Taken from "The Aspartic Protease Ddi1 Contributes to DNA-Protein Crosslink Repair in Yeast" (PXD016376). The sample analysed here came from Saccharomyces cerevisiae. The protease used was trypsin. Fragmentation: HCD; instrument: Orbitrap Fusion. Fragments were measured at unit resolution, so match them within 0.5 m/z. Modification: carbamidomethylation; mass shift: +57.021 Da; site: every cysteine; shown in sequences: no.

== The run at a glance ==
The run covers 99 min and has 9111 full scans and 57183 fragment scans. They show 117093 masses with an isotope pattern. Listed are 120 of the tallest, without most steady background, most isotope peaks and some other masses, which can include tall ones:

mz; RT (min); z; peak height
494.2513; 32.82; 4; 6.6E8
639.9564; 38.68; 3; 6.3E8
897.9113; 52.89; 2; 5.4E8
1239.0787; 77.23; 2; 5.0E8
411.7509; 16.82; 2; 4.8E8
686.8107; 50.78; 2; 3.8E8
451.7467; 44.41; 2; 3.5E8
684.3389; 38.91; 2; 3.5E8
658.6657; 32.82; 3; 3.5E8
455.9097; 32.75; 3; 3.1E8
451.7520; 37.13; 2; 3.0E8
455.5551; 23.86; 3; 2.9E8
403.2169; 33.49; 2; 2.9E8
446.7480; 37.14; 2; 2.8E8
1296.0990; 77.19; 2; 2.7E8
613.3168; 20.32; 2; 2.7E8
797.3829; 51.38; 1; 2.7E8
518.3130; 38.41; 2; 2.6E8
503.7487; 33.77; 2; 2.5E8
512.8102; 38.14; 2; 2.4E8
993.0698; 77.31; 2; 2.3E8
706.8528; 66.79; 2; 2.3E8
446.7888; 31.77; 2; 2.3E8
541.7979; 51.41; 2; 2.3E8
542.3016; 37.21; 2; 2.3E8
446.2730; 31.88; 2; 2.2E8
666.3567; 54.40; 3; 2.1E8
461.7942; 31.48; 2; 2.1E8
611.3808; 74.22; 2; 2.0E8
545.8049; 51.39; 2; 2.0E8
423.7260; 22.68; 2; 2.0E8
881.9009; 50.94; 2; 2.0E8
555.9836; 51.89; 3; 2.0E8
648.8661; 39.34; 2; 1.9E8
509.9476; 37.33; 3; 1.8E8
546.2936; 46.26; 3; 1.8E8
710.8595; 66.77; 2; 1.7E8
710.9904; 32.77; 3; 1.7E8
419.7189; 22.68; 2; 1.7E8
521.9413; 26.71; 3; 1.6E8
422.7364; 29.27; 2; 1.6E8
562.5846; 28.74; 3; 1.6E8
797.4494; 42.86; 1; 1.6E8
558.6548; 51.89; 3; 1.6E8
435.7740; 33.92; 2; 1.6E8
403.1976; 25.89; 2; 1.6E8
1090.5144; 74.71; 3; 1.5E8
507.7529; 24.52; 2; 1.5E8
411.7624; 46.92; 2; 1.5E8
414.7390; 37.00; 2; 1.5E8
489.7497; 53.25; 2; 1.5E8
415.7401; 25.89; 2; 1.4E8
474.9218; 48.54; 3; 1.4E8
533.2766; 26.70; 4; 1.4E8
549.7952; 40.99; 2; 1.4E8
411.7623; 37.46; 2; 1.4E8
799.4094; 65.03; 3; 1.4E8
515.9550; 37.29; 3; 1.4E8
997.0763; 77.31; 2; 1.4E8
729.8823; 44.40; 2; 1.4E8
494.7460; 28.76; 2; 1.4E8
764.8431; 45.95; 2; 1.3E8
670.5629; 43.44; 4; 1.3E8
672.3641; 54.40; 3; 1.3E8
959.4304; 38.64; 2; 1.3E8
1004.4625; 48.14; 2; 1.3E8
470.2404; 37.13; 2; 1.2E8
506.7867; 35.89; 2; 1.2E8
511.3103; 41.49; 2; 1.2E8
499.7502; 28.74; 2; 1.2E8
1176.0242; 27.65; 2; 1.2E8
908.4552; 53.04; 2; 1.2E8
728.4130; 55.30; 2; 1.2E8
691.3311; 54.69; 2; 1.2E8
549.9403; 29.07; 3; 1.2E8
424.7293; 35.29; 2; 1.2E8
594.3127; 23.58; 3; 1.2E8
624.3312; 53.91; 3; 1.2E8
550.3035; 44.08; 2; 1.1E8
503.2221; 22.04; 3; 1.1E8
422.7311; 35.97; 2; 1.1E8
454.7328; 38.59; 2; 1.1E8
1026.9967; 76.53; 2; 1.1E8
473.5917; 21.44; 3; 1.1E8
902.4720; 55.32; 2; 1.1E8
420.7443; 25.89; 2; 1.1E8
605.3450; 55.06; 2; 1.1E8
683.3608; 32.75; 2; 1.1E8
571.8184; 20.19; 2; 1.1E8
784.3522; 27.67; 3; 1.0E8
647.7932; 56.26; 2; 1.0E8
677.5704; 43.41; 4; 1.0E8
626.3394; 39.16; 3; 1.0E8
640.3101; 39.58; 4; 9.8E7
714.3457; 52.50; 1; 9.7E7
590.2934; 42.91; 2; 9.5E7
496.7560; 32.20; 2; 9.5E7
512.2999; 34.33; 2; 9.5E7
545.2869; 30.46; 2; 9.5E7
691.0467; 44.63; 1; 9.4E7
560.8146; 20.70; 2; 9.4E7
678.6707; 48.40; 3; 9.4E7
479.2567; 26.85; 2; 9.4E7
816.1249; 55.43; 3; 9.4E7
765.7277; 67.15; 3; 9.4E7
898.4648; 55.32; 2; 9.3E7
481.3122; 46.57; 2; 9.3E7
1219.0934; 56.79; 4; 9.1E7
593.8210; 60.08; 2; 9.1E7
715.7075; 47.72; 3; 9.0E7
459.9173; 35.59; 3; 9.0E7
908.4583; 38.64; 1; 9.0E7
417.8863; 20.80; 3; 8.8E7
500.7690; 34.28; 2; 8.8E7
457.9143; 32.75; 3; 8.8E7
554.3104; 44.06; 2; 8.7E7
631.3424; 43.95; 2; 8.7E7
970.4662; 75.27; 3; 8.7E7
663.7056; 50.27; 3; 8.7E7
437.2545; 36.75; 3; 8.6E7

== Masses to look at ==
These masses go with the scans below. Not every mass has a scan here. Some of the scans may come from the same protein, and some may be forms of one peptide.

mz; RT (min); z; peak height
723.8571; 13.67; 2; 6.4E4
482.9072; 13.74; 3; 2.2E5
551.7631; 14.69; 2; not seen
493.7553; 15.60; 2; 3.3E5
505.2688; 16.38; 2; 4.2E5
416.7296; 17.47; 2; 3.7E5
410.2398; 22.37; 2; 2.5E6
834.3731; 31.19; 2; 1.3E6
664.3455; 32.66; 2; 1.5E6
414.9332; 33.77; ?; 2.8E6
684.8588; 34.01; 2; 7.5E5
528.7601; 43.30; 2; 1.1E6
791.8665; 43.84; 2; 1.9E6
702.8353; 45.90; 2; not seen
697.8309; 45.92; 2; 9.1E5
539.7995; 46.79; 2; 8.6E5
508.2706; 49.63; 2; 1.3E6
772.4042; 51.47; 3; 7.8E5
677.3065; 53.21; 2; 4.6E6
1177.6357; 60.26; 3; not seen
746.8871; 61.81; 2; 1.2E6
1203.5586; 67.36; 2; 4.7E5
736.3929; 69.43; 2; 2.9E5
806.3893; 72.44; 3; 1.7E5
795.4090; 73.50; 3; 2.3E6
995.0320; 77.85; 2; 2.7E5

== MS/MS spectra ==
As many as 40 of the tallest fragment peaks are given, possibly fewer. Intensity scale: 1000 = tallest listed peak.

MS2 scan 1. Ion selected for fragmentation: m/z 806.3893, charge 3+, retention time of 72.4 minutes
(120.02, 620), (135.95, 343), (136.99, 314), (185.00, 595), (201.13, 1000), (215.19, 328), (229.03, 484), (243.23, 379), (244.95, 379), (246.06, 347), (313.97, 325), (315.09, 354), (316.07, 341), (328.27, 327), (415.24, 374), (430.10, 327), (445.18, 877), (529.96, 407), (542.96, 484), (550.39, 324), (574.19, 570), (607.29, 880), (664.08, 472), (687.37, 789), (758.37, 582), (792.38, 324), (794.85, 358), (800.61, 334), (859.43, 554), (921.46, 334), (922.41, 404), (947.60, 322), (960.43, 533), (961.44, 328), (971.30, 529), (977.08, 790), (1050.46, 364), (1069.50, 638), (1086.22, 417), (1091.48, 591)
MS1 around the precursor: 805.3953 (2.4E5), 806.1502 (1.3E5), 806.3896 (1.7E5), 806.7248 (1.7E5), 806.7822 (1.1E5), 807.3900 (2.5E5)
Possible sequences:
1) GDDSSHSTALLELMTTAIEPYR[Label:13C(6)15N(4)]: 99%
Labelled peaks:
(120.02, 620) <unknown>, (135.95, 343) <imm Y>, (136.99, 314) <unknown>, (185.00, 595) <y1+>, (201.13, 1000) <unknown>, (215.19, 328) <unknown>, (229.03, 484) <unknown>, (243.23, 379) <unknown>, (244.95, 379) <unknown>, (246.06, 347) <unknown>, (313.97, 325) <unknown>, (315.09, 354) <unknown>, (316.07, 341) <unknown>, (328.27, 327) <unknown>, (415.24, 374) <unknown>, (430.10, 327) <unknown>, (445.18, 877) <y3+>, (529.96, 407) <unknown>, (542.96, 484) <b11++>, (550.39, 324) <unknown>, (574.19, 570) <y4+>, (607.29, 880) <b12++>, (664.08, 472) <b13++>, (687.37, 789) <y5+>, (758.37, 582) <y6+>, (792.38, 324) <unknown>, (794.85, 358) <unknown>, (800.61, 334) <parent-H2O+++>, (859.43, 554) <y7+>, (921.46, 334) <unknown>, (922.41, 404) <b18++>, (947.60, 322) <unknown>, (960.43, 533) <y8+>, (961.44, 328) <y8+ isotope>, (971.30, 529) <b10+>, (977.08, 790) <unknown>, (1050.46, 364) <unknown>, (1069.50, 638) <unknown>, (1086.22, 417) <unknown>, (1091.48, 591) <y9+>

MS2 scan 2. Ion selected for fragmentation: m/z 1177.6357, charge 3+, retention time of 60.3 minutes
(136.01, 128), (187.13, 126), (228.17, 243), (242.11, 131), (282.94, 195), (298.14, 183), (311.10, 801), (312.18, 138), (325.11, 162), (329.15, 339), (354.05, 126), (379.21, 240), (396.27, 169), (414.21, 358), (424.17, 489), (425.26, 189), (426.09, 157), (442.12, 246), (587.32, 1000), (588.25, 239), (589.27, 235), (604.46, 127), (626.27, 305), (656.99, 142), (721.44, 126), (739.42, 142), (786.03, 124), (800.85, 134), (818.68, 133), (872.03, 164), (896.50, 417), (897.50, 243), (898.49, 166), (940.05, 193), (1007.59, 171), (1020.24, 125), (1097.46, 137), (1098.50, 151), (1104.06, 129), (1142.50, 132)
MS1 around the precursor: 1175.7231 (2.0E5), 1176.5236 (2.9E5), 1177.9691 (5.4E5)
Possible sequences:
1) AGVTIPSIPNPIANHTVTNSPNPTLQPVIPGGAASK: 60%
2) anything else: 40%
Labelled peaks:
(136.01, 128) <unknown>, (187.13, 126) <unknown>, (228.17, 243) <b3+>, (242.11, 131) <unknown>, (282.94, 195) <unknown>, (298.14, 183) <unknown>, (311.10, 801) <b4-H2O+>, (312.18, 138) <unknown>, (325.11, 162) <unknown>, (329.15, 339) <b4+>, (354.05, 126) <unknown>, (379.21, 240) <unknown>, (396.27, 169) <unknown>, (414.21, 358) <a5+>, (424.17, 489) <b5-H2O+>, (425.26, 189) <b5-H2O+ isotope>, (426.09, 157) <unknown>, (442.12, 246) <b5+>, (587.32, 1000) <y7+>, (588.25, 239) <y7+ isotope>, (589.27, 235) <unknown>, (604.46, 127) <unknown>, (626.27, 305) <b7+>, (656.99, 142) <unknown>, (721.44, 126) <b8-H2O+>, (739.42, 142) <b8+>, (786.03, 124) <unknown>, (800.85, 134) <unknown>, (818.68, 133) <unknown>, (872.03, 164) <unknown>, (896.50, 417) <y10+>, (897.50, 243) <y10+ isotope>, (898.49, 166) <unknown>, (940.05, 193) <unknown>, (1007.59, 171) <y11-NH3+>, (1020.24, 125) <unknown>, (1097.46, 137) <unknown>, (1098.50, 151) <b22++>, (1104.06, 129) <unknown>, (1142.50, 132) <unknown>

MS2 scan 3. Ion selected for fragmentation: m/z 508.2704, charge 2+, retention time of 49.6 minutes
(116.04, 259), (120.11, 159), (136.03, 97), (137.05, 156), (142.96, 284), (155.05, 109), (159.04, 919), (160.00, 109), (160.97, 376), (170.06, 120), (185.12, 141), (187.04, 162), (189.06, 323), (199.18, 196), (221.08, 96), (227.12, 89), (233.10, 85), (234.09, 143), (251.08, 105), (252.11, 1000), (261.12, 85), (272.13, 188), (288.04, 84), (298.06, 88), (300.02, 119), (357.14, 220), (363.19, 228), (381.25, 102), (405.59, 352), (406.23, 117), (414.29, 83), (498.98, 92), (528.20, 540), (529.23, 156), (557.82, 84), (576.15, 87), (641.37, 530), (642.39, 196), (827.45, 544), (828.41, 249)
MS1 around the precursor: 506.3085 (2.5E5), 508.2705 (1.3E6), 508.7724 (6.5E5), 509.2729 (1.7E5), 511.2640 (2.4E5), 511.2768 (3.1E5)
Possible sequences:
1) STWLFEPK[Label:13C(6)15N(2)]: 99%
Labelled peaks:
(116.04, 259) <unknown>, (120.11, 159) <imm F>, (136.03, 97) <unknown>, (137.05, 156) <y1-H2O+>, (142.96, 284) <unknown>, (155.05, 109) <y1+>, (159.04, 919) <imm W>, (160.00, 109) <unknown>, (160.97, 376) <a2+>, (170.06, 120) <unknown>, (185.12, 141) <unknown>, (187.04, 162) <unknown>, (189.06, 323) <b2+>, (199.18, 196) <unknown>, (221.08, 96) <unknown>, (227.12, 89) <unknown>, (233.10, 85) <unknown>, (234.09, 143) <y2-H2O+>, (251.08, 105) <unknown>, (252.11, 1000) <y2+>, (261.12, 85) <unknown>, (272.13, 188) <unknown>, (288.04, 84) <unknown>, (298.06, 88) <unknown>, (300.02, 119) <unknown>, (357.14, 220) <b3-H2O+>, (363.19, 228) <y3-H2O+>, (381.25, 102) <y3+>, (405.59, 352) <unknown>, (406.23, 117) <unknown>, (414.29, 83) <y6++>, (498.98, 92) <unknown>, (528.20, 540) <y4+>, (529.23, 156) <y4+ isotope>, (557.82, 84) <unknown>, (576.15, 87) <unknown>, (641.37, 530) <y5+>, (642.39, 196) <y5+ isotope>, (827.45, 544) <y6+>, (828.41, 249) <y6+ isotope>

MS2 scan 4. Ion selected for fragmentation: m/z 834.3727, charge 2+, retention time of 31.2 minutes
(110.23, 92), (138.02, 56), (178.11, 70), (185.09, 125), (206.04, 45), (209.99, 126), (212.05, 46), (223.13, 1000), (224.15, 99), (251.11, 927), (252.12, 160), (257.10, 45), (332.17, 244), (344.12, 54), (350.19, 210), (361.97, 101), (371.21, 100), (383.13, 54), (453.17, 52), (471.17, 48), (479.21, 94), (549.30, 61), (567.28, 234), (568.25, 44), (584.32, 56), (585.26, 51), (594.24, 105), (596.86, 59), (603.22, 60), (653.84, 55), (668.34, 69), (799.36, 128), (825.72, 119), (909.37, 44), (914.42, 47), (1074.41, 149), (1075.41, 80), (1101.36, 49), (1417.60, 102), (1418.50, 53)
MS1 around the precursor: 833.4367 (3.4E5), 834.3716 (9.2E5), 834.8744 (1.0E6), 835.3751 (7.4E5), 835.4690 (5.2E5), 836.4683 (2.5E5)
Possible sequences: unassigned

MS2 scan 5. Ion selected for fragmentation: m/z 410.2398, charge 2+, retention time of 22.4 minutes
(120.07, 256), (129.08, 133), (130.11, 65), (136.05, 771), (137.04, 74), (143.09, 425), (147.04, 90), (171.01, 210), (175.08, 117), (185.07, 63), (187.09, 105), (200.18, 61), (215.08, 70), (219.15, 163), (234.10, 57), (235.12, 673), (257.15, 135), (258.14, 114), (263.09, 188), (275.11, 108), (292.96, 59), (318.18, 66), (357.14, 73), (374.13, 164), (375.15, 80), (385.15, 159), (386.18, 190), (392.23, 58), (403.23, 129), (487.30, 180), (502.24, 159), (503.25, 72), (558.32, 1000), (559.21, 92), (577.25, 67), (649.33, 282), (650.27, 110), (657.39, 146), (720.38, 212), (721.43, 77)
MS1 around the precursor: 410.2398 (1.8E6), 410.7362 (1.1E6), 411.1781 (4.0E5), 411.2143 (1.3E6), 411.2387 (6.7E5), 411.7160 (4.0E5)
Possible sequences:
1) VAFVQQK: 99%
Labelled peaks:
(120.07, 256) <imm F>, (129.08, 133) <y1-H2O+>, (130.11, 65) <unknown>, (136.05, 771) <unknown>, (137.04, 74) <unknown>, (143.09, 425) <a2+>, (147.04, 90) <y1+>, (171.01, 210) <b2+>, (175.08, 117) <unknown>, (185.07, 63) <unknown>, (187.09, 105) <unknown>, (200.18, 61) <unknown>, (215.08, 70) <unknown>, (219.15, 163) <unknown>, (234.10, 57) <unknown>, (235.12, 673) <unknown>, (257.15, 135) <y2-H2O+>, (258.14, 114) <unknown>, (263.09, 188) <unknown>, (275.11, 108) <y2+>, (292.96, 59) <unknown>, (318.18, 66) <b3+>, (357.14, 73) <unknown>, (374.13, 164) <unknown>, (375.15, 80) <unknown>, (385.15, 159) <y3-H2O+>, (386.18, 190) <y3-NH3+>, (392.23, 58) <unknown>, (403.23, 129) <y3+>, (487.30, 180) <unknown>, (502.24, 159) <y4+>, (503.25, 72) <y4+ isotope>, (558.32, 1000) <unknown>, (559.21, 92) <unknown>, (577.25, 67) <unknown>, (649.33, 282) <y5+>, (650.27, 110) <y5+ isotope>, (657.39, 146) <unknown>, (720.38, 212) <y6+>, (721.43, 77) <y6+ isotope>

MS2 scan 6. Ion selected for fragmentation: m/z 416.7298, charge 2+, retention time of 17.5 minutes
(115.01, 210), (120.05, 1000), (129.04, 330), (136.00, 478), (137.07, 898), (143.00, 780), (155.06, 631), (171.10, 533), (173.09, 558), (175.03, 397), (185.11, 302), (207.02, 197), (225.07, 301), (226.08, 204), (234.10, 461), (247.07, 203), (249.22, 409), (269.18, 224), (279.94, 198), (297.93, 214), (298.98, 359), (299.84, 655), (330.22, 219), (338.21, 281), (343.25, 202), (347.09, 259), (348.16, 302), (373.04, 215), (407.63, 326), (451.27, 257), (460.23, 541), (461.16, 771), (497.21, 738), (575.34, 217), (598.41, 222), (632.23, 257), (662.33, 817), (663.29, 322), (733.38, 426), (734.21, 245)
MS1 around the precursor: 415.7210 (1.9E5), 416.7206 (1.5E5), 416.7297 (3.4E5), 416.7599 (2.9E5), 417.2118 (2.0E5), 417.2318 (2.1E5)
Possible sequences:
1) VASDITAR: 99%
Labelled peaks:
(115.01, 210) <unknown>, (120.05, 1000) <unknown>, (129.04, 330) <unknown>, (136.00, 478) <unknown>, (137.07, 898) <unknown>, (143.00, 780) <a2+>, (155.06, 631) <unknown>, (171.10, 533) <b2+>, (173.09, 558) <unknown>, (175.03, 397) <y1+>, (185.11, 302) <unknown>, (207.02, 197) <unknown>, (225.07, 301) <unknown>, (226.08, 204) <unknown>, (234.10, 461) <unknown>, (247.07, 203) <unknown>, (249.22, 409) <unknown>, (269.18, 224) <unknown>, (279.94, 198) <unknown>, (297.93, 214) <unknown>, (298.98, 359) <unknown>, (299.84, 655) <unknown>, (330.22, 219) <y3-NH3+>, (338.21, 281) <unknown>, (343.25, 202) <unknown>, (347.09, 259) <y3+>, (348.16, 302) <unknown>, (373.04, 215) <b4+>, (407.63, 326) <parent-H2O++>, (451.27, 257) <unknown>, (460.23, 541) <y4+>, (461.16, 771) <unknown>, (497.21, 738) <unknown>, (575.34, 217) <y5+>, (598.41, 222) <unknown>, (632.23, 257) <unknown>, (662.33, 817) <y6+>, (663.29, 322) <y6+ isotope>, (733.38, 426) <y7+>, (734.21, 245) <y7+ isotope>

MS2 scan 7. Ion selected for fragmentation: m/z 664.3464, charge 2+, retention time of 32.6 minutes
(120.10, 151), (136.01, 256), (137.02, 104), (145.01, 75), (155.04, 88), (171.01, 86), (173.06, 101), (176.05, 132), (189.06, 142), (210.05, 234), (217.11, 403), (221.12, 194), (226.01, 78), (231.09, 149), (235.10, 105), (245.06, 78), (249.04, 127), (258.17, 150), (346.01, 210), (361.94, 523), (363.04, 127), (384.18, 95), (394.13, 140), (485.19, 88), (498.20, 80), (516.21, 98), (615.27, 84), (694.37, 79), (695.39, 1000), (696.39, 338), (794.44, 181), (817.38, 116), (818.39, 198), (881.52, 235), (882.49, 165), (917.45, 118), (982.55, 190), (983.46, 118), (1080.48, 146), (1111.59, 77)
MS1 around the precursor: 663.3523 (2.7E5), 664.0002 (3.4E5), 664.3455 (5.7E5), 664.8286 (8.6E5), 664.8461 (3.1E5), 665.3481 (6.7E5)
Possible sequences:
1) TDETSVPLTSAAK[Label:13C(6)15N(2)]: 99%
Labelled peaks:
(120.10, 151) <unknown>, (136.01, 256) <unknown>, (137.02, 104) <unknown>, (145.01, 75) <unknown>, (155.04, 88) <y1+>, (171.01, 86) <unknown>, (173.06, 101) <unknown>, (176.05, 132) <unknown>, (189.06, 142) <a2+>, (210.05, 234) <unknown>, (217.11, 403) <b2+>, (221.12, 194) <unknown>, (226.01, 78) <y2+>, (231.09, 149) <unknown>, (235.10, 105) <unknown>, (245.06, 78) <unknown>, (249.04, 127) <unknown>, (258.17, 150) <unknown>, (346.01, 210) <b3+>, (361.94, 523) <unknown>, (363.04, 127) <unknown>, (384.18, 95) <y4+>, (394.13, 140) <unknown>, (485.19, 88) <y5+>, (498.20, 80) <unknown>, (516.21, 98) <b5-H2O+>, (615.27, 84) <b6-H2O+>, (694.37, 79) <unknown>, (695.39, 1000) <y7+>, (696.39, 338) <y7+ isotope>, (794.44, 181) <y8+>, (817.38, 116) <unknown>, (818.39, 198) <unknown>, (881.52, 235) <y9+>, (882.49, 165) <y9+ isotope>, (917.45, 118) <unknown>, (982.55, 190) <y10+>, (983.46, 118) <y10+ isotope>, (1080.48, 146) <unknown>, (1111.59, 77) <y11+>

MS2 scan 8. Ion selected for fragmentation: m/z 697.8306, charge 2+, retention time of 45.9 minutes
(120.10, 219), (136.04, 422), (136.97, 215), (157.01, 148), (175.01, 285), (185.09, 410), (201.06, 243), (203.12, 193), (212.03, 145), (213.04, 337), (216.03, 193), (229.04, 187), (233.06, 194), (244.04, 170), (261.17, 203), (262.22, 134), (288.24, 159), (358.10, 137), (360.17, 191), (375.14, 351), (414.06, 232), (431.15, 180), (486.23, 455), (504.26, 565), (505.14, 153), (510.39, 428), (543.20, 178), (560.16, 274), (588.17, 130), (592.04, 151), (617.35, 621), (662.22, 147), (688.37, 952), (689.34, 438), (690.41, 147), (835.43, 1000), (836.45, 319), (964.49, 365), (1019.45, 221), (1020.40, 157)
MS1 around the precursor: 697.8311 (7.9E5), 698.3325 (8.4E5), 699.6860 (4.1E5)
Possible sequences:
1) SDNNEFAIESIR: 99%
Labelled peaks:
(120.10, 219) <imm F>, (136.04, 422) <unknown>, (136.97, 215) <unknown>, (157.01, 148) <y1-H2O+>, (175.01, 285) <a2+ or y1+>, (185.09, 410) <b2-H2O+>, (201.06, 243) <unknown>, (203.12, 193) <b2+>, (212.03, 145) <unknown>, (213.04, 337) <unknown>, (216.03, 193) <unknown>, (229.04, 187) <unknown>, (233.06, 194) <unknown>, (244.04, 170) <unknown>, (261.17, 203) <unknown>, (262.22, 134) <unknown>, (288.24, 159) <y2+>, (358.10, 137) <y3-NH3+>, (360.17, 191) <unknown>, (375.14, 351) <y3+>, (414.06, 232) <b4-NH3+>, (431.15, 180) <b4+>, (486.23, 455) <y4-H2O+>, (504.26, 565) <y4+>, (505.14, 153) <y4+ isotope>, (510.39, 428) <unknown>, (543.20, 178) <b5-NH3+>, (560.16, 274) <b5+>, (588.17, 130) <unknown>, (592.04, 151) <unknown>, (617.35, 621) <y5+>, (662.22, 147) <unknown>, (688.37, 952) <y6+>, (689.34, 438) <unknown>, (690.41, 147) <unknown>, (835.43, 1000) <y7+>, (836.45, 319) <y7+ isotope>, (964.49, 365) <y8+>, (1019.45, 221) <unknown>, (1020.40, 157) <unknown>

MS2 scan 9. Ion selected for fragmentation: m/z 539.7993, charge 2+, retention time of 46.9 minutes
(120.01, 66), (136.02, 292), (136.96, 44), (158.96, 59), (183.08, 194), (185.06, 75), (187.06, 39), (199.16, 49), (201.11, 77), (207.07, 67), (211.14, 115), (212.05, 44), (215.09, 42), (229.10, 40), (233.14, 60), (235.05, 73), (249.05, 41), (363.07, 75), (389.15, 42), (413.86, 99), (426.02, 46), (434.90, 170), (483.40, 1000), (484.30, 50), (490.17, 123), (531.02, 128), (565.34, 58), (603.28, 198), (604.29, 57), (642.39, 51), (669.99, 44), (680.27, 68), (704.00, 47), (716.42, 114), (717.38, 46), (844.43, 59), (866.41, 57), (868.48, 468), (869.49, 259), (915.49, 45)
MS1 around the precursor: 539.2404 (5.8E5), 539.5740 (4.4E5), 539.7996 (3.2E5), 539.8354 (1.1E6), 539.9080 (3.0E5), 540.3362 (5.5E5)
Possible sequences:
1) YAQIITFGR[Label:13C(6)15N(4)]: 99%
Labelled peaks:
(120.01, 66) <imm F>, (136.02, 292) <unknown>, (136.96, 44) <unknown>, (158.96, 59) <unknown>, (183.08, 194) <unknown>, (185.06, 75) <y1+>, (187.06, 39) <unknown>, (199.16, 49) <unknown>, (201.11, 77) <unknown>, (207.07, 67) <a2+>, (211.14, 115) <unknown>, (212.05, 44) <unknown>, (215.09, 42) <unknown>, (229.10, 40) <unknown>, (233.14, 60) <unknown>, (235.05, 73) <b2+>, (249.05, 41) <unknown>, (363.07, 75) <b3+>, (389.15, 42) <y3+>, (413.86, 99) <y7-H2O++>, (426.02, 46) <unknown>, (434.90, 170) <unknown>, (483.40, 1000) <unknown>, (484.30, 50) <unknown>, (490.17, 123) <y4+>, (531.02, 128) <parent-H2O++>, (565.34, 58) <unknown>, (603.28, 198) <y5+>, (604.29, 57) <y5+ isotope>, (642.39, 51) <unknown>, (669.99, 44) <unknown>, (680.27, 68) <unknown>, (704.00, 47) <unknown>, (716.42, 114) <y6+>, (717.38, 46) <y6+ isotope>, (844.43, 59) <y7+>, (866.41, 57) <a8+>, (868.48, 468) <unknown>, (869.49, 259) <unknown>, (915.49, 45) <y8+>

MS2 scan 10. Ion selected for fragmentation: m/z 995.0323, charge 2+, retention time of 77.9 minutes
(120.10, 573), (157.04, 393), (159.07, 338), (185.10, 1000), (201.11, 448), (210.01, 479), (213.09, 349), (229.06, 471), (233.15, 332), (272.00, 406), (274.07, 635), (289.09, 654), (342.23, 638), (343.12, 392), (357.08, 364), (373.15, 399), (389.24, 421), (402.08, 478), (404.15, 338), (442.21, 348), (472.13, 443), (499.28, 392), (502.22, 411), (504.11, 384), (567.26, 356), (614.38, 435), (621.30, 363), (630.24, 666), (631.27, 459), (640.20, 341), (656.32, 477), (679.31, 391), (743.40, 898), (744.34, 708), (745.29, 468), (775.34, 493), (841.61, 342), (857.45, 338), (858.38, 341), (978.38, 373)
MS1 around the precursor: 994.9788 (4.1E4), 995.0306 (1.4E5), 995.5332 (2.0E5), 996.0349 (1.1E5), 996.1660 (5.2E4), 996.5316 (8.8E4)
Possible sequences:
1) DIICQIISSTITGDVVLAA: 99%
Labelled peaks:
(120.10, 573) <unknown>, (157.04, 393) <unknown>, (159.07, 338) <unknown>, (185.10, 1000) <unknown>, (201.11, 448) <a2+>, (210.01, 479) <unknown>, (213.09, 349) <unknown>, (229.06, 471) <b2+>, (233.15, 332) <unknown>, (272.00, 406) <unknown>, (274.07, 635) <y3+>, (289.09, 654) <unknown>, (342.23, 638) <b3+>, (343.12, 392) <unknown>, (357.08, 364) <unknown>, (373.15, 399) <y4+>, (389.24, 421) <unknown>, (402.08, 478) <unknown>, (404.15, 338) <unknown>, (442.21, 348) <unknown>, (472.13, 443) <y5+>, (499.28, 392) <unknown>, (502.22, 411) <b4+>, (504.11, 384) <unknown>, (567.26, 356) <unknown>, (614.38, 435) <unknown>, (621.30, 363) <unknown>, (630.24, 666) <b5+>, (631.27, 459) <unknown>, (640.20, 341) <unknown>, (656.32, 477) <unknown>, (679.31, 391) <unknown>, (743.40, 898) <b6+>, (744.34, 708) <unknown>, (745.29, 468) <unknown>, (775.34, 493) <unknown>, (841.61, 342) <unknown>, (857.45, 338) <unknown>, (858.38, 341) <y9+>, (978.38, 373) <unknown>

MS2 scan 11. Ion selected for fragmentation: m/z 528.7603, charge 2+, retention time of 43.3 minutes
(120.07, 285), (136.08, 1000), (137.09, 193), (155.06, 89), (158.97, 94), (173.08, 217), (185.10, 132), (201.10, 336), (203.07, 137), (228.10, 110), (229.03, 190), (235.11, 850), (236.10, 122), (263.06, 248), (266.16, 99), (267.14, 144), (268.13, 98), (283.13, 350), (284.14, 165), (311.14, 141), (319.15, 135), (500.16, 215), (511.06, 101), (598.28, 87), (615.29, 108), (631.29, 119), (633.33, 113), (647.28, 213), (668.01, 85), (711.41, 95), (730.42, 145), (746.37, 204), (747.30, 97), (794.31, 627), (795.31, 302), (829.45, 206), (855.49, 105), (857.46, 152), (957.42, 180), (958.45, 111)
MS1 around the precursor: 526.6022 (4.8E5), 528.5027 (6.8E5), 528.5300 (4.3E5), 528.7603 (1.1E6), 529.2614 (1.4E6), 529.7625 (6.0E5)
Possible sequences:
1) VYFFSEEK[Label:13C(6)15N(2)]: 99%
Labelled peaks:
(120.07, 285) <imm F>, (136.08, 1000) <imm Y>, (137.09, 193) <unknown>, (155.06, 89) <y1+>, (158.97, 94) <unknown>, (173.08, 217) <unknown>, (185.10, 132) <unknown>, (201.10, 336) <unknown>, (203.07, 137) <unknown>, (228.10, 110) <unknown>, (229.03, 190) <unknown>, (235.11, 850) <a2+>, (236.10, 122) <unknown>, (263.06, 248) <b2+>, (266.16, 99) <y2-H2O+>, (267.14, 144) <y2-NH3+>, (268.13, 98) <unknown>, (283.13, 350) <unknown>, (284.14, 165) <y2+>, (311.14, 141) <unknown>, (319.15, 135) <unknown>, (500.16, 215) <y4+>, (511.06, 101) <unknown>, (598.28, 87) <unknown>, (615.29, 108) <unknown>, (631.29, 119) <unknown>, (633.33, 113) <unknown>, (647.28, 213) <y5+>, (668.01, 85) <unknown>, (711.41, 95) <unknown>, (730.42, 145) <unknown>, (746.37, 204) <unknown>, (747.30, 97) <unknown>, (794.31, 627) <y6+>, (795.31, 302) <y6+ isotope>, (829.45, 206) <unknown>, (855.49, 105) <unknown>, (857.46, 152) <unknown>, (957.42, 180) <y7+>, (958.45, 111) <y7+ isotope>

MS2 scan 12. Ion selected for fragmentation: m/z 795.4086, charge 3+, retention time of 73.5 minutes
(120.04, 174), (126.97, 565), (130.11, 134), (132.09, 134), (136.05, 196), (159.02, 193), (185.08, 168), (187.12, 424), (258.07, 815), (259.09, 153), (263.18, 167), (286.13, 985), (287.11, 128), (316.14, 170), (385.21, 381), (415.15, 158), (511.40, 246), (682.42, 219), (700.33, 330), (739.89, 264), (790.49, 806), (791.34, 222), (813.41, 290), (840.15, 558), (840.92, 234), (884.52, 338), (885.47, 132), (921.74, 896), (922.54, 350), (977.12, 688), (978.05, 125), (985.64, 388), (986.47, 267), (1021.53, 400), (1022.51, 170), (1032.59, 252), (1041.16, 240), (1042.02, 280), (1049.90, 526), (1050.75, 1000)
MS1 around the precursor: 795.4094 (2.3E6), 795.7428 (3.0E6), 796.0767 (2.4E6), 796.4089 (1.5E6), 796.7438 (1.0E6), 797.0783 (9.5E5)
Possible sequences:
1) VWEQYVTDTLQHALSLDSLR[Label:13C(6)15N(4)]: 99%
Labelled peaks:
(120.04, 174) <unknown>, (126.97, 565) <unknown>, (130.11, 134) <unknown>, (132.09, 134) <unknown>, (136.05, 196) <imm Y>, (159.02, 193) <imm W>, (185.08, 168) <y1+>, (187.12, 424) <unknown>, (258.07, 815) <a2+>, (259.09, 153) <unknown>, (263.18, 167) <unknown>, (286.13, 985) <b2+>, (287.11, 128) <unknown>, (316.14, 170) <unknown>, (385.21, 381) <y3+>, (415.15, 158) <b3+>, (511.40, 246) <y9++ or b8++>, (682.42, 219) <b11++ or y12++>, (700.33, 330) <y6+>, (739.89, 264) <y13++>, (790.49, 806) <y14++>, (791.34, 222) <unknown>, (813.41, 290) <y7+>, (840.15, 558) <y15++>, (840.92, 234) <unknown>, (884.52, 338) <y8+>, (885.47, 132) <y8+ isotope>, (921.74, 896) <y16++>, (922.54, 350) <unknown>, (977.12, 688) <unknown>, (978.05, 125) <unknown>, (985.64, 388) <y17++>, (986.47, 267) <unknown>, (1021.53, 400) <y9+>, (1022.51, 170) <y9+ isotope>, (1032.59, 252) <unknown>, (1041.16, 240) <y18-H2O++>, (1042.02, 280) <unknown>, (1049.90, 526) <y18++>, (1050.75, 1000) <unknown>

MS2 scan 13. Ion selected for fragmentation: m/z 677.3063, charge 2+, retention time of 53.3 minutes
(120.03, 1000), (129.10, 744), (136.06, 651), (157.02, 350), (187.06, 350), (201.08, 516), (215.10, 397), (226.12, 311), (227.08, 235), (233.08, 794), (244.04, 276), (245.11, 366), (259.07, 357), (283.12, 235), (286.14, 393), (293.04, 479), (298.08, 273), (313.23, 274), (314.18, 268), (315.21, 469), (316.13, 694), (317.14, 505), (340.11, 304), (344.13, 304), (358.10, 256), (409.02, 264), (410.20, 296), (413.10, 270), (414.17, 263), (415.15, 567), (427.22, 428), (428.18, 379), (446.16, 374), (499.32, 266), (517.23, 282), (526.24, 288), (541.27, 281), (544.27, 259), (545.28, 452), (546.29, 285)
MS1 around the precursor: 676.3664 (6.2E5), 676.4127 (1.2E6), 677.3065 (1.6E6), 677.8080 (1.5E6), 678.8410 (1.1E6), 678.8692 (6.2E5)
Possible sequences:
1) GVEEVEGEYELT: 75%
2) anything else: 25%
Labelled peaks:
(120.03, 1000) <y1+>, (129.10, 744) <a2+>, (136.06, 651) <imm Y>, (157.02, 350) <b2+>, (187.06, 350) <unknown>, (201.08, 516) <unknown>, (215.10, 397) <unknown>, (226.12, 311) <unknown>, (227.08, 235) <unknown>, (233.08, 794) <y2+>, (244.04, 276) <unknown>, (245.11, 366) <unknown>, (259.07, 357) <unknown>, (283.12, 235) <unknown>, (286.14, 393) <b3+>, (293.04, 479) <unknown>, (298.08, 273) <unknown>, (313.23, 274) <unknown>, (314.18, 268) <unknown>, (315.21, 469) <unknown>, (316.13, 694) <unknown>, (317.14, 505) <unknown>, (340.11, 304) <unknown>, (344.13, 304) <unknown>, (358.10, 256) <unknown>, (409.02, 264) <unknown>, (410.20, 296) <unknown>, (413.10, 270) <unknown>, (414.17, 263) <unknown>, (415.15, 567) <b4+>, (427.22, 428) <unknown>, (428.18, 379) <unknown>, (446.16, 374) <unknown>, (499.32, 266) <unknown>, (517.23, 282) <unknown>, (526.24, 288) <unknown>, (541.27, 281) <unknown>, (544.27, 259) <unknown>, (545.28, 452) <unknown>, (546.29, 285) <unknown>

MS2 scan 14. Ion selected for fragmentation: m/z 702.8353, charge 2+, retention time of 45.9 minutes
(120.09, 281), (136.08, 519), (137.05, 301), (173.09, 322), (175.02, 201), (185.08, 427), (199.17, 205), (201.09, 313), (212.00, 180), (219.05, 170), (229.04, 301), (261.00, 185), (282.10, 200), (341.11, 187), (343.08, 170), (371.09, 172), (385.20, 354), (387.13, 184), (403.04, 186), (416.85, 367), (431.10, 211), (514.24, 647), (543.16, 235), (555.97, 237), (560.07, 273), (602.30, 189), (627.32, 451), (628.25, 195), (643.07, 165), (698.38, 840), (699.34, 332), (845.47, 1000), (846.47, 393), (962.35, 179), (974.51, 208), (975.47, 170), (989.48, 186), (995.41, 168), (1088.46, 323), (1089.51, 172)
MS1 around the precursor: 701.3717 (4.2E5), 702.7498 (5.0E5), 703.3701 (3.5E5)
Compared with scan 8, this peptide measures about 10.01 Da heavier. The peaks in common include scan 8's b4+ and b5+. Shifted by that mass: scan 8's y3+ to 385.20, y4+ to 514.24, y5+ to 627.32, y6+ to 698.38, y7+ to 845.47.
Possible sequences:
1) SDNNEFAIESIR[Label:13C(6)15N(4)]: 99%
Labelled peaks:
(120.09, 281) <imm F>, (136.08, 519) <unknown>, (137.05, 301) <unknown>, (173.09, 322) <unknown>, (175.02, 201) <a2+>, (185.08, 427) <y1+>, (199.17, 205) <unknown>, (201.09, 313) <unknown>, (212.00, 180) <unknown>, (219.05, 170) <unknown>, (229.04, 301) <unknown>, (261.00, 185) <unknown>, (282.10, 200) <unknown>, (341.11, 187) <unknown>, (343.08, 170) <unknown>, (371.09, 172) <unknown>, (385.20, 354) <y3+>, (387.13, 184) <unknown>, (403.04, 186) <a4+>, (416.85, 367) <unknown>, (431.10, 211) <b4+>, (514.24, 647) <y4+>, (543.16, 235) <b5-NH3+>, (555.97, 237) <unknown>, (560.07, 273) <b5+>, (602.30, 189) <y10++>, (627.32, 451) <y5+>, (628.25, 195) <y5+ isotope>, (643.07, 165) <unknown>, (698.38, 840) <y6+>, (699.34, 332) <y6+ isotope>, (845.47, 1000) <y7+>, (846.47, 393) <y7+ isotope>, (962.35, 179) <unknown>, (974.51, 208) <y8+>, (975.47, 170) <unknown>, (989.48, 186) <unknown>, (995.41, 168) <unknown>, (1088.46, 323) <y9+>, (1089.51, 172) <y9+ isotope>

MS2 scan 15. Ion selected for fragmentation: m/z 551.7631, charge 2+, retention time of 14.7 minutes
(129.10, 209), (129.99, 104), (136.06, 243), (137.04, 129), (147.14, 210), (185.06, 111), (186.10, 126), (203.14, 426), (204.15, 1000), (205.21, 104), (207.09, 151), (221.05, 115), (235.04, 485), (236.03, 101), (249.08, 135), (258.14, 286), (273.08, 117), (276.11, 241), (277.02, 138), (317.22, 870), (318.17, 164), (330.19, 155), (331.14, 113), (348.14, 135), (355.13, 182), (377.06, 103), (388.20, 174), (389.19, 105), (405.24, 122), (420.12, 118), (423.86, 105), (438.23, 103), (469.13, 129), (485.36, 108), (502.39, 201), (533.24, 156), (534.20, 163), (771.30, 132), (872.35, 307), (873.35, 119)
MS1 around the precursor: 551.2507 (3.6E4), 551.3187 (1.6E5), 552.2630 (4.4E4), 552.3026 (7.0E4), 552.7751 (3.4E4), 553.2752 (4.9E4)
Possible sequences:
1) MVTGAGDNTAR[Label:13C(6)15N(4)]: 65%
2) anything else: 35%
Labelled peaks:
(129.10, 209) <unknown>, (129.99, 104) <unknown>, (136.06, 243) <unknown>, (137.04, 129) <unknown>, (147.14, 210) <unknown>, (185.06, 111) <y1+>, (186.10, 126) <unknown>, (203.14, 426) <a2+>, (204.15, 1000) <unknown>, (205.21, 104) <unknown>, (207.09, 151) <unknown>, (221.05, 115) <unknown>, (235.04, 485) <unknown>, (236.03, 101) <unknown>, (249.08, 135) <unknown>, (258.14, 286) <unknown>, (273.08, 117) <unknown>, (276.11, 241) <unknown>, (277.02, 138) <unknown>, (317.22, 870) <unknown>, (318.17, 164) <unknown>, (330.19, 155) <unknown>, (331.14, 113) <unknown>, (348.14, 135) <unknown>, (355.13, 182) <unknown>, (377.06, 103) <unknown>, (388.20, 174) <unknown>, (389.19, 105) <unknown>, (405.24, 122) <unknown>, (420.12, 118) <unknown>, (423.86, 105) <unknown>, (438.23, 103) <unknown>, (469.13, 129) <unknown>, (485.36, 108) <unknown>, (502.39, 201) <unknown>, (533.24, 156) <unknown>, (534.20, 163) <unknown>, (771.30, 132) <y8+>, (872.35, 307) <y9+>, (873.35, 119) <y9+ isotope>

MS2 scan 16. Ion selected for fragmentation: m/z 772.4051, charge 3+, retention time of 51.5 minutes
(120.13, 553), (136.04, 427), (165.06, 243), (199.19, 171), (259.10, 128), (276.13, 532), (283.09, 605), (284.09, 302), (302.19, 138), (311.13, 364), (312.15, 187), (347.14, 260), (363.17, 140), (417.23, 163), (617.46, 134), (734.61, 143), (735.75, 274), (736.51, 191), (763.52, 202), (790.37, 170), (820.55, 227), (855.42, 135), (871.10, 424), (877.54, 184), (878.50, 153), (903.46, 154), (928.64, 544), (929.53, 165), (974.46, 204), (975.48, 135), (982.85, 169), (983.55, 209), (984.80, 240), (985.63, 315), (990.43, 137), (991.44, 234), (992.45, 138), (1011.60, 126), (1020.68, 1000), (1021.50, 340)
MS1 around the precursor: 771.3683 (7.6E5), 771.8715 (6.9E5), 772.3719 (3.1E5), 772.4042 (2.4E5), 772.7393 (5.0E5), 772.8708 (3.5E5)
Possible sequences:
1) FQALDTGDNVGGALRVPGAISEK: 90%
Labelled peaks:
(120.13, 553) <imm F>, (136.04, 427) <unknown>, (165.06, 243) <unknown>, (199.19, 171) <unknown>, (259.10, 128) <b2-NH3+ or y2-NH3+>, (276.13, 532) <y2+ or b2+>, (283.09, 605) <unknown>, (284.09, 302) <unknown>, (302.19, 138) <unknown>, (311.13, 364) <unknown>, (312.15, 187) <unknown>, (347.14, 260) <b3+>, (363.17, 140) <y3+>, (417.23, 163) <unknown>, (617.46, 134) <unknown>, (734.61, 143) <y15++>, (735.75, 274) <unknown>, (736.51, 191) <unknown>, (763.52, 202) <unknown>, (790.37, 170) <unknown>, (820.55, 227) <y17++>, (855.42, 135) <unknown>, (871.10, 424) <y18++>, (877.54, 184) <unknown>, (878.50, 153) <unknown>, (903.46, 154) <unknown>, (928.64, 544) <y19++>, (929.53, 165) <unknown>, (974.46, 204) <unknown>, (975.48, 135) <unknown>, (982.85, 169) <unknown>, (983.55, 209) <unknown>, (984.80, 240) <unknown>, (985.63, 315) <unknown>, (990.43, 137) <unknown>, (991.44, 234) <unknown>, (992.45, 138) <unknown>, (1011.60, 126) <b21-H2O++ or y21-H2O++>, (1020.68, 1000) <y21++ or b21++>, (1021.50, 340) <unknown>

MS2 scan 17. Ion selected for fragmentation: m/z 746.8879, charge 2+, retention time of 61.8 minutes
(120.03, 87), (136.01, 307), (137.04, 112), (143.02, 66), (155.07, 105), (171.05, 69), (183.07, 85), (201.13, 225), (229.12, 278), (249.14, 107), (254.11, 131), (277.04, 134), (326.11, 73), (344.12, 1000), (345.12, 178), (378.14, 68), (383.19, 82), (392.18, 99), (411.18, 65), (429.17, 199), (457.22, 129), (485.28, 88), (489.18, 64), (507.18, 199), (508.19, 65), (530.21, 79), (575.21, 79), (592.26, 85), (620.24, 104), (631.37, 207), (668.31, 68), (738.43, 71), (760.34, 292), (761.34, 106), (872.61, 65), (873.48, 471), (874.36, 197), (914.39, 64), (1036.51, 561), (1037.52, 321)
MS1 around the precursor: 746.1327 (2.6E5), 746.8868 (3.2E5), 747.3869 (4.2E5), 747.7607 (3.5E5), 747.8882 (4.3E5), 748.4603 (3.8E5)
Possible sequences:
1) LDDLYIETFEVK[Label:13C(6)15N(2)]: 99%
Labelled peaks:
(120.03, 87) <imm F>, (136.01, 307) <imm Y>, (137.04, 112) <unknown>, (143.02, 66) <unknown>, (155.07, 105) <y1+>, (171.05, 69) <unknown>, (183.07, 85) <unknown>, (201.13, 225) <a2+>, (229.12, 278) <b2+>, (249.14, 107) <unknown>, (254.11, 131) <y2+>, (277.04, 134) <unknown>, (326.11, 73) <b3-H2O+>, (344.12, 1000) <b3+>, (345.12, 178) <unknown>, (378.14, 68) <unknown>, (383.19, 82) <y3+>, (392.18, 99) <unknown>, (411.18, 65) <unknown>, (429.17, 199) <a4+>, (457.22, 129) <b4+>, (485.28, 88) <unknown>, (489.18, 64) <unknown>, (507.18, 199) <unknown>, (508.19, 65) <unknown>, (530.21, 79) <y4+>, (575.21, 79) <y9++>, (592.26, 85) <a5+>, (620.24, 104) <b5+>, (631.37, 207) <y5+>, (668.31, 68) <unknown>, (738.43, 71) <unknown>, (760.34, 292) <y6+>, (761.34, 106) <y6+ isotope>, (872.61, 65) <unknown>, (873.48, 471) <y7+>, (874.36, 197) <y7+ isotope>, (914.39, 64) <unknown>, (1036.51, 561) <y8+>, (1037.52, 321) <y8+ isotope>

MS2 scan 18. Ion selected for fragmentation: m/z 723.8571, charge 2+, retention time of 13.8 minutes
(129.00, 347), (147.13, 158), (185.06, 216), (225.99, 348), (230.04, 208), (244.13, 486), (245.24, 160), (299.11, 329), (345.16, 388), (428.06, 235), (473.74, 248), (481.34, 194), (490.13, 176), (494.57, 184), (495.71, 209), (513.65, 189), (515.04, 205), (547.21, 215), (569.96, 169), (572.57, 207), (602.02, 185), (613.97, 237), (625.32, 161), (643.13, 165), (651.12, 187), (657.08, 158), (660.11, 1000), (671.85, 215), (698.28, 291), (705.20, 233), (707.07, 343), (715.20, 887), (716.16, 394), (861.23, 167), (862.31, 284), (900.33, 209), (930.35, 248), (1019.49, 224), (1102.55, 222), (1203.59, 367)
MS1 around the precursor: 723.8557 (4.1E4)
Possible sequences:
1) KPSDGTGVSASDTPK: 99%
Labelled peaks:
(129.00, 347) <y1-H2O+>, (147.13, 158) <y1+>, (185.06, 216) <unknown>, (225.99, 348) <b2+>, (230.04, 208) <unknown>, (244.13, 486) <y2+>, (245.24, 160) <unknown>, (299.11, 329) <unknown>, (345.16, 388) <y3+>, (428.06, 235) <b4+>, (473.74, 248) <unknown>, (481.34, 194) <unknown>, (490.13, 176) <unknown>, (494.57, 184) <unknown>, (495.71, 209) <unknown>, (513.65, 189) <unknown>, (515.04, 205) <unknown>, (547.21, 215) <y5+>, (569.96, 169) <unknown>, (572.57, 207) <unknown>, (602.02, 185) <unknown>, (613.97, 237) <unknown>, (625.32, 161) <b7-H2O+>, (643.13, 165) <b7+>, (651.12, 187) <unknown>, (657.08, 158) <unknown>, (660.11, 1000) <y14++>, (671.85, 215) <unknown>, (698.28, 291) <unknown>, (705.20, 233) <y7+>, (707.07, 343) <unknown>, (715.20, 887) <parent-H2O++>, (716.16, 394) <unknown>, (861.23, 167) <y9+>, (862.31, 284) <unknown>, (900.33, 209) <b10+>, (930.35, 248) <unknown>, (1019.49, 224) <y11+>, (1102.55, 222) <b12+>, (1203.59, 367) <b13+>

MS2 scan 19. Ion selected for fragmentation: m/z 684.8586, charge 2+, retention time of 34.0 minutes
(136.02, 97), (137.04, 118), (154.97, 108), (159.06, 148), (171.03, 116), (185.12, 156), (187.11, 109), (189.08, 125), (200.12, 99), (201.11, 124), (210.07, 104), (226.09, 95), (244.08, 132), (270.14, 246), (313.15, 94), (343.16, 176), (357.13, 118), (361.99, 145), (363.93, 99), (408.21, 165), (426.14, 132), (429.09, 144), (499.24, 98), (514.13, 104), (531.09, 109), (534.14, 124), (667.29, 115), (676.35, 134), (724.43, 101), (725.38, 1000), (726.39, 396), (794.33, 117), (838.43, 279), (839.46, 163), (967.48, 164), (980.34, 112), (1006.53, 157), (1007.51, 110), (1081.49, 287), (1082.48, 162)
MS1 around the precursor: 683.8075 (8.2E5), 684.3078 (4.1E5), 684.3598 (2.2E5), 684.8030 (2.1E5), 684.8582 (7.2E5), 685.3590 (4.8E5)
Possible sequences:
1) STVNEIPESVASK[Label:13C(6)15N(2)]: 99%
Labelled peaks:
(136.02, 97) <unknown>, (137.04, 118) <y1-H2O+>, (154.97, 108) <y1+>, (159.06, 148) <unknown>, (171.03, 116) <b2-H2O+>, (185.12, 156) <unknown>, (187.11, 109) <unknown>, (189.08, 125) <b2+>, (200.12, 99) <unknown>, (201.11, 124) <unknown>, (210.07, 104) <unknown>, (226.09, 95) <unknown>, (244.08, 132) <unknown>, (270.14, 246) <b3-H2O+>, (313.15, 94) <y3+>, (343.16, 176) <unknown>, (357.13, 118) <unknown>, (361.99, 145) <unknown>, (363.93, 99) <unknown>, (408.21, 165) <unknown>, (426.14, 132) <unknown>, (429.09, 144) <unknown>, (499.24, 98) <y5+>, (514.13, 104) <b5-NH3+>, (531.09, 109) <b5+>, (534.14, 124) <unknown>, (667.29, 115) <unknown>, (676.35, 134) <unknown>, (724.43, 101) <unknown>, (725.38, 1000) <y7+>, (726.39, 396) <y7+ isotope>, (794.33, 117) <unknown>, (838.43, 279) <y8+>, (839.46, 163) <y8+ isotope>, (967.48, 164) <y9+>, (980.34, 112) <unknown>, (1006.53, 157) <unknown>, (1007.51, 110) <unknown>, (1081.49, 287) <y10+>, (1082.48, 162) <y10+ isotope>

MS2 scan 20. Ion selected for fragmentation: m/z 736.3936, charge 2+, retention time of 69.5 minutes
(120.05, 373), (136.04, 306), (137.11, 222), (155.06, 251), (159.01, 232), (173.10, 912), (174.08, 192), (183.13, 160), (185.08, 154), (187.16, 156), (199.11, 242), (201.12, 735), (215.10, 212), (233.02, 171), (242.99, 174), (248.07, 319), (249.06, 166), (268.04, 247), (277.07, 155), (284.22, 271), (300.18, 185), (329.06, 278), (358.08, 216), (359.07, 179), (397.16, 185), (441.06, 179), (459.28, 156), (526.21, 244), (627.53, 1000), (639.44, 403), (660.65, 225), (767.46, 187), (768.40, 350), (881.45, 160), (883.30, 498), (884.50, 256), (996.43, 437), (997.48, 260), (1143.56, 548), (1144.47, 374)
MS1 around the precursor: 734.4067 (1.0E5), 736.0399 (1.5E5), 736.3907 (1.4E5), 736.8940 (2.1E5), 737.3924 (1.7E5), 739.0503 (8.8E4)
Possible sequences:
1) SLQFLDELEELK[Label:13C(6)15N(2)]: 99%
Labelled peaks:
(120.05, 373) <imm F>, (136.04, 306) <unknown>, (137.11, 222) <unknown>, (155.06, 251) <y1+>, (159.01, 232) <unknown>, (173.10, 912) <a2+>, (174.08, 192) <unknown>, (183.13, 160) <b2-H2O+>, (185.08, 154) <unknown>, (187.16, 156) <unknown>, (199.11, 242) <unknown>, (201.12, 735) <b2+>, (215.10, 212) <unknown>, (233.02, 171) <unknown>, (242.99, 174) <unknown>, (248.07, 319) <unknown>, (249.06, 166) <unknown>, (268.04, 247) <y2+>, (277.07, 155) <unknown>, (284.22, 271) <unknown>, (300.18, 185) <unknown>, (329.06, 278) <b3+>, (358.08, 216) <unknown>, (359.07, 179) <unknown>, (397.16, 185) <y3+>, (441.06, 179) <unknown>, (459.28, 156) <b4-NH3+>, (526.21, 244) <y4+>, (627.53, 1000) <unknown>, (639.44, 403) <y5+>, (660.65, 225) <unknown>, (767.46, 187) <unknown>, (768.40, 350) <y6+>, (881.45, 160) <unknown>, (883.30, 498) <y7+>, (884.50, 256) <unknown>, (996.43, 437) <y8+>, (997.48, 260) <y8+ isotope>, (1143.56, 548) <y9+>, (1144.47, 374) <y9+ isotope>

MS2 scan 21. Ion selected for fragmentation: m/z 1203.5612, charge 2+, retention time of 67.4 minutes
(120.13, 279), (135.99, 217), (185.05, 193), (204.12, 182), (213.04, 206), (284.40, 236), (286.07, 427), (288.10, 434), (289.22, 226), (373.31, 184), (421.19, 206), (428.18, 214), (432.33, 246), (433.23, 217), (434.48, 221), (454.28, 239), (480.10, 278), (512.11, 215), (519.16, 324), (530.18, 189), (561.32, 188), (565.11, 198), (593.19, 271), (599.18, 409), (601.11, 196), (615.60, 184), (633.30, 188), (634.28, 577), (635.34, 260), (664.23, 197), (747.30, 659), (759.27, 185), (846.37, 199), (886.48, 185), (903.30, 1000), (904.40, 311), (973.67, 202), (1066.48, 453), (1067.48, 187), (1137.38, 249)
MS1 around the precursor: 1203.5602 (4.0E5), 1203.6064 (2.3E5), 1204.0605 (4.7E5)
Possible sequences:
1) GDIFCVGSGQTFAYGVLDSNYK[Label:13C(6)15N(2)]: 99%
Labelled peaks:
(120.13, 279) <imm F>, (135.99, 217) <imm Y>, (185.05, 193) <unknown>, (204.12, 182) <unknown>, (213.04, 206) <unknown>, (284.40, 236) <unknown>, (286.07, 427) <b3+>, (288.10, 434) <unknown>, (289.22, 226) <unknown>, (373.31, 184) <unknown>, (421.19, 206) <unknown>, (428.18, 214) <unknown>, (432.33, 246) <y3+>, (433.23, 217) <unknown>, (434.48, 221) <unknown>, (454.28, 239) <unknown>, (480.10, 278) <unknown>, (512.11, 215) <unknown>, (519.16, 324) <y4+>, (530.18, 189) <unknown>, (561.32, 188) <unknown>, (565.11, 198) <a5+>, (593.19, 271) <b5+>, (599.18, 409) <unknown>, (601.11, 196) <unknown>, (615.60, 184) <unknown>, (633.30, 188) <unknown>, (634.28, 577) <y5+>, (635.34, 260) <y5+ isotope>, (664.23, 197) <a6+>, (747.30, 659) <y6+>, (759.27, 185) <unknown>, (846.37, 199) <y7+>, (886.48, 185) <y8-NH3+>, (903.30, 1000) <y8+>, (904.40, 311) <y8+ isotope>, (973.67, 202) <unknown>, (1066.48, 453) <y9+>, (1067.48, 187) <y9+ isotope>, (1137.38, 249) <y10+>

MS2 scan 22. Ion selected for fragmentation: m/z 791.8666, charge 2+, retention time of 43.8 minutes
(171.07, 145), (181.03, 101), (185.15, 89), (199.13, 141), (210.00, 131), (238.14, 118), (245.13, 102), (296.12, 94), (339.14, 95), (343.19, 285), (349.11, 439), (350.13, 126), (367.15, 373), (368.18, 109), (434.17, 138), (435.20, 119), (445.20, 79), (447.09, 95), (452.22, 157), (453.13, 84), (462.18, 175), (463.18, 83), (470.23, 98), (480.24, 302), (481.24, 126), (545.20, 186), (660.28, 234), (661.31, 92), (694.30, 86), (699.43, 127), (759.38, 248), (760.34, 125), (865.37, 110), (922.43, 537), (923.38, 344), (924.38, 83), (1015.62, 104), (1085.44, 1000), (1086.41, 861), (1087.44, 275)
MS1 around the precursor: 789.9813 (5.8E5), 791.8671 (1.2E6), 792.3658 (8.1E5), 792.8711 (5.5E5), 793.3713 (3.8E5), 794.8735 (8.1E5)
Possible sequences:
1) EGPTIYYVDSDGTR[Label:13C(6)15N(4)]: 99%
Labelled peaks:
(171.07, 145) <unknown>, (181.03, 101) <unknown>, (185.15, 89) <y1+>, (199.13, 141) <unknown>, (210.00, 131) <unknown>, (238.14, 118) <unknown>, (245.13, 102) <unknown>, (296.12, 94) <unknown>, (339.14, 95) <unknown>, (343.19, 285) <y3+>, (349.11, 439) <unknown>, (350.13, 126) <unknown>, (367.15, 373) <b4-H2O+>, (368.18, 109) <b4-H2O+ isotope>, (434.17, 138) <unknown>, (435.20, 119) <unknown>, (445.20, 79) <unknown>, (447.09, 95) <unknown>, (452.22, 157) <unknown>, (453.13, 84) <unknown>, (462.18, 175) <unknown>, (463.18, 83) <unknown>, (470.23, 98) <a5+>, (480.24, 302) <b5-H2O+>, (481.24, 126) <b5-H2O+ isotope>, (545.20, 186) <y5+>, (660.28, 234) <y6+>, (661.31, 92) <b6+>, (694.30, 86) <unknown>, (699.43, 127) <unknown>, (759.38, 248) <y7+>, (760.34, 125) <y7+ isotope>, (865.37, 110) <unknown>, (922.43, 537) <y8+>, (923.38, 344) <unknown>, (924.38, 83) <unknown>, (1015.62, 104) <unknown>, (1085.44, 1000) <y9+>, (1086.41, 861) <y9+ isotope>, (1087.44, 275) <unknown>

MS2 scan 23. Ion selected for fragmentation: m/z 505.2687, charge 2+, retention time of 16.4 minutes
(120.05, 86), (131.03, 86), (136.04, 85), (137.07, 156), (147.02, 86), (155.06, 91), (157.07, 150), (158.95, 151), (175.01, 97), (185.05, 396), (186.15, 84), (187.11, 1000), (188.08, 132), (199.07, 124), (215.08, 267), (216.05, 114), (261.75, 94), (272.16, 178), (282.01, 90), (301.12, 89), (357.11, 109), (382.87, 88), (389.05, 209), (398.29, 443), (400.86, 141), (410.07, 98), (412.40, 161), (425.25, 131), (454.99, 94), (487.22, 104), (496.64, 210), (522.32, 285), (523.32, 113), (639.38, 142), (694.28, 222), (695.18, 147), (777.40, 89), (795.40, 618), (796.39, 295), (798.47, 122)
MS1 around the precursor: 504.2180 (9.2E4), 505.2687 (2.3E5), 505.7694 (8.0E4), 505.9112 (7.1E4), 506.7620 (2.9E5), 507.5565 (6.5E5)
Possible sequences:
1) TLTGDHLSR[Label:13C(6)15N(4)]: 99%
Labelled peaks:
(120.05, 86) <unknown>, (131.03, 86) <unknown>, (136.04, 85) <unknown>, (137.07, 156) <unknown>, (147.02, 86) <unknown>, (155.06, 91) <unknown>, (157.07, 150) <unknown>, (158.95, 151) <unknown>, (175.01, 97) <unknown>, (185.05, 396) <y1+>, (186.15, 84) <unknown>, (187.11, 1000) <a2+>, (188.08, 132) <unknown>, (199.07, 124) <unknown>, (215.08, 267) <b2+>, (216.05, 114) <unknown>, (261.75, 94) <y4++>, (272.16, 178) <y2+>, (282.01, 90) <unknown>, (301.12, 89) <unknown>, (357.11, 109) <unknown>, (382.87, 88) <unknown>, (389.05, 209) <unknown>, (398.29, 443) <y7++>, (400.86, 141) <unknown>, (410.07, 98) <unknown>, (412.40, 161) <unknown>, (425.25, 131) <unknown>, (454.99, 94) <y8++>, (487.22, 104) <unknown>, (496.64, 210) <unknown>, (522.32, 285) <y4+>, (523.32, 113) <y4+ isotope>, (639.38, 142) <unknown>, (694.28, 222) <y6+>, (695.18, 147) <unknown>, (777.40, 89) <y7-H2O+>, (795.40, 618) <y7+>, (796.39, 295) <y7+ isotope>, (798.47, 122) <unknown>

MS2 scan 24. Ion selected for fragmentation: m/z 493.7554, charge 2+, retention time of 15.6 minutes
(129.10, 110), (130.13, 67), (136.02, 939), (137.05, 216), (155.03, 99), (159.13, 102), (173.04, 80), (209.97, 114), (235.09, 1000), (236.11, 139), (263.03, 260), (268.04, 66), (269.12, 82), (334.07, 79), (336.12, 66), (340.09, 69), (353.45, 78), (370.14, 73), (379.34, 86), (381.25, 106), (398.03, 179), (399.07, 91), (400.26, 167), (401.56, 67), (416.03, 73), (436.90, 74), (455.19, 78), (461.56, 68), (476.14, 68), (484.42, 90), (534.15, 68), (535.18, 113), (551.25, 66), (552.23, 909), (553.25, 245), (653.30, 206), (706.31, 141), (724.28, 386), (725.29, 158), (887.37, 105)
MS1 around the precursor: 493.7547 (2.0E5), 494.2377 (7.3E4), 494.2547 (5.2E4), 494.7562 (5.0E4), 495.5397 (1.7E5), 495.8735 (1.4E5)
Possible sequences:
1) VYATPGNEK[Label:13C(6)15N(2)]: 99%
Labelled peaks:
(129.10, 110) <unknown>, (130.13, 67) <unknown>, (136.02, 939) <imm Y>, (137.05, 216) <unknown>, (155.03, 99) <y1+>, (159.13, 102) <unknown>, (173.04, 80) <unknown>, (209.97, 114) <unknown>, (235.09, 1000) <a2+>, (236.11, 139) <unknown>, (263.03, 260) <b2+>, (268.04, 66) <unknown>, (269.12, 82) <unknown>, (334.07, 79) <b3+>, (336.12, 66) <unknown>, (340.09, 69) <unknown>, (353.45, 78) <unknown>, (370.14, 73) <unknown>, (379.34, 86) <unknown>, (381.25, 106) <unknown>, (398.03, 179) <y3+>, (399.07, 91) <unknown>, (400.26, 167) <unknown>, (401.56, 67) <unknown>, (416.03, 73) <unknown>, (436.90, 74) <unknown>, (455.19, 78) <y4+>, (461.56, 68) <unknown>, (476.14, 68) <unknown>, (484.42, 90) <unknown>, (534.15, 68) <y5-H2O+>, (535.18, 113) <y5-NH3+>, (551.25, 66) <unknown>, (552.23, 909) <y5+>, (553.25, 245) <y5+ isotope>, (653.30, 206) <y6+>, (706.31, 141) <y7-H2O+>, (724.28, 386) <y7+>, (725.29, 158) <y7+ isotope>, (887.37, 105) <y8+>

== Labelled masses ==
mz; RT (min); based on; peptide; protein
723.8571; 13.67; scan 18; KPSDGTGVSASDTPK; TAF4
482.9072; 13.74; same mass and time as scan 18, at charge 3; KPSDGTGVSASDTPK; TAF4
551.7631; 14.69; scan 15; MVTGAGDNTAR[Label:13C(6)15N(4)] (uncertain); RSA4, if the peptide is right
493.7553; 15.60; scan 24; VYATPGNEK[Label:13C(6)15N(2)]; APE2
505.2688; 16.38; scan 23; TLTGDHLSR[Label:13C(6)15N(4)]; PNO1
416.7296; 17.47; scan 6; VASDITAR; TAF4
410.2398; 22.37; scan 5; VAFVQQK; NOP12
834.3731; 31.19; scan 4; unassigned; -
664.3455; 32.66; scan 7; TDETSVPLTSAAK[Label:13C(6)15N(2)]; NOP12
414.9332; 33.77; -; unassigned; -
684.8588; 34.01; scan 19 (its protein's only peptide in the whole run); STVNEIPESVASK[Label:13C(6)15N(2)]; MRPL3 (rests on one peptide)
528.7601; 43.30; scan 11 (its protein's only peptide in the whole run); VYFFSEEK[Label:13C(6)15N(2)]; ABP140 (rests on one peptide)
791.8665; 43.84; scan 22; EGPTIYYVDSDGTR[Label:13C(6)15N(4)]; PRE2
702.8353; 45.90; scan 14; SDNNEFAIESIR[Label:13C(6)15N(4)]; NOP12
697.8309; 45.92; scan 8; SDNNEFAIESIR; NOP12
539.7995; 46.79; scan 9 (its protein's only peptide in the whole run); YAQIITFGR[Label:13C(6)15N(4)]; SMI1 (rests on one peptide)
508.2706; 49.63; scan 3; STWLFEPK[Label:13C(6)15N(2)]; APE2
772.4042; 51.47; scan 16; FQALDTGDNVGGALRVPGAISEK; RSA4
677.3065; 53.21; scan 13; GVEEVEGEYELT (uncertain); RPL5, if the peptide is right
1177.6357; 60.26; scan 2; AGVTIPSIPNPIANHTVTNSPNPTLQPVIPGGAASK (uncertain); SNF5, if the peptide is right
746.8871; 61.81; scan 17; LDDLYIETFEVK[Label:13C(6)15N(2)]; PNO1
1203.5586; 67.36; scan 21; GDIFCVGSGQTFAYGVLDSNYK[Label:13C(6)15N(2)]; PRE2
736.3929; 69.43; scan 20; SLQFLDELEELK[Label:13C(6)15N(2)]; PPM1
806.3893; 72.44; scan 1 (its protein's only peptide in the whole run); GDDSSHSTALLELMTTAIEPYR[Label:13C(6)15N(4)]; SIP3 (rests on one peptide)
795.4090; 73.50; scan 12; VWEQYVTDTLQHALSLDSLR[Label:13C(6)15N(4)]; APE2
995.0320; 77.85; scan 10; DIICQIISSTITGDVVLAA; RPL5

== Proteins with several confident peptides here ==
- Scans 3, 12 and 24: 3 peptides of Aminopeptidase 2, mitochondrial (APE2, P32454). These scans cover residues 312-320, 439-458 and 698-705 of its 952 residues.
- Scans 5, 7, 8 and 14: 3 peptides of Nucleolar protein 12 (NOP12, Q08208). These scans cover residues 122-134, 196-207 and 221-227 of its 459 residues.
- Scans 6 and 18: 2 peptides of Transcription initiation factor TFIID subunit 4 (TAF4, P50105). These scans cover residues 7-21 and 336-343 of its 388 residues.
- Scans 17 and 23: 2 peptides of Pre-rRNA-processing protein PNO1 (PNO1, Q99216). These scans cover residues 177-188 and 192-200 of its 274 residues.
- Scans 21 and 22: 2 peptides of Proteasome subunit beta type-5 (PRE2, P30656). These scans cover residues 183-196 and 199-220 of its 287 residues.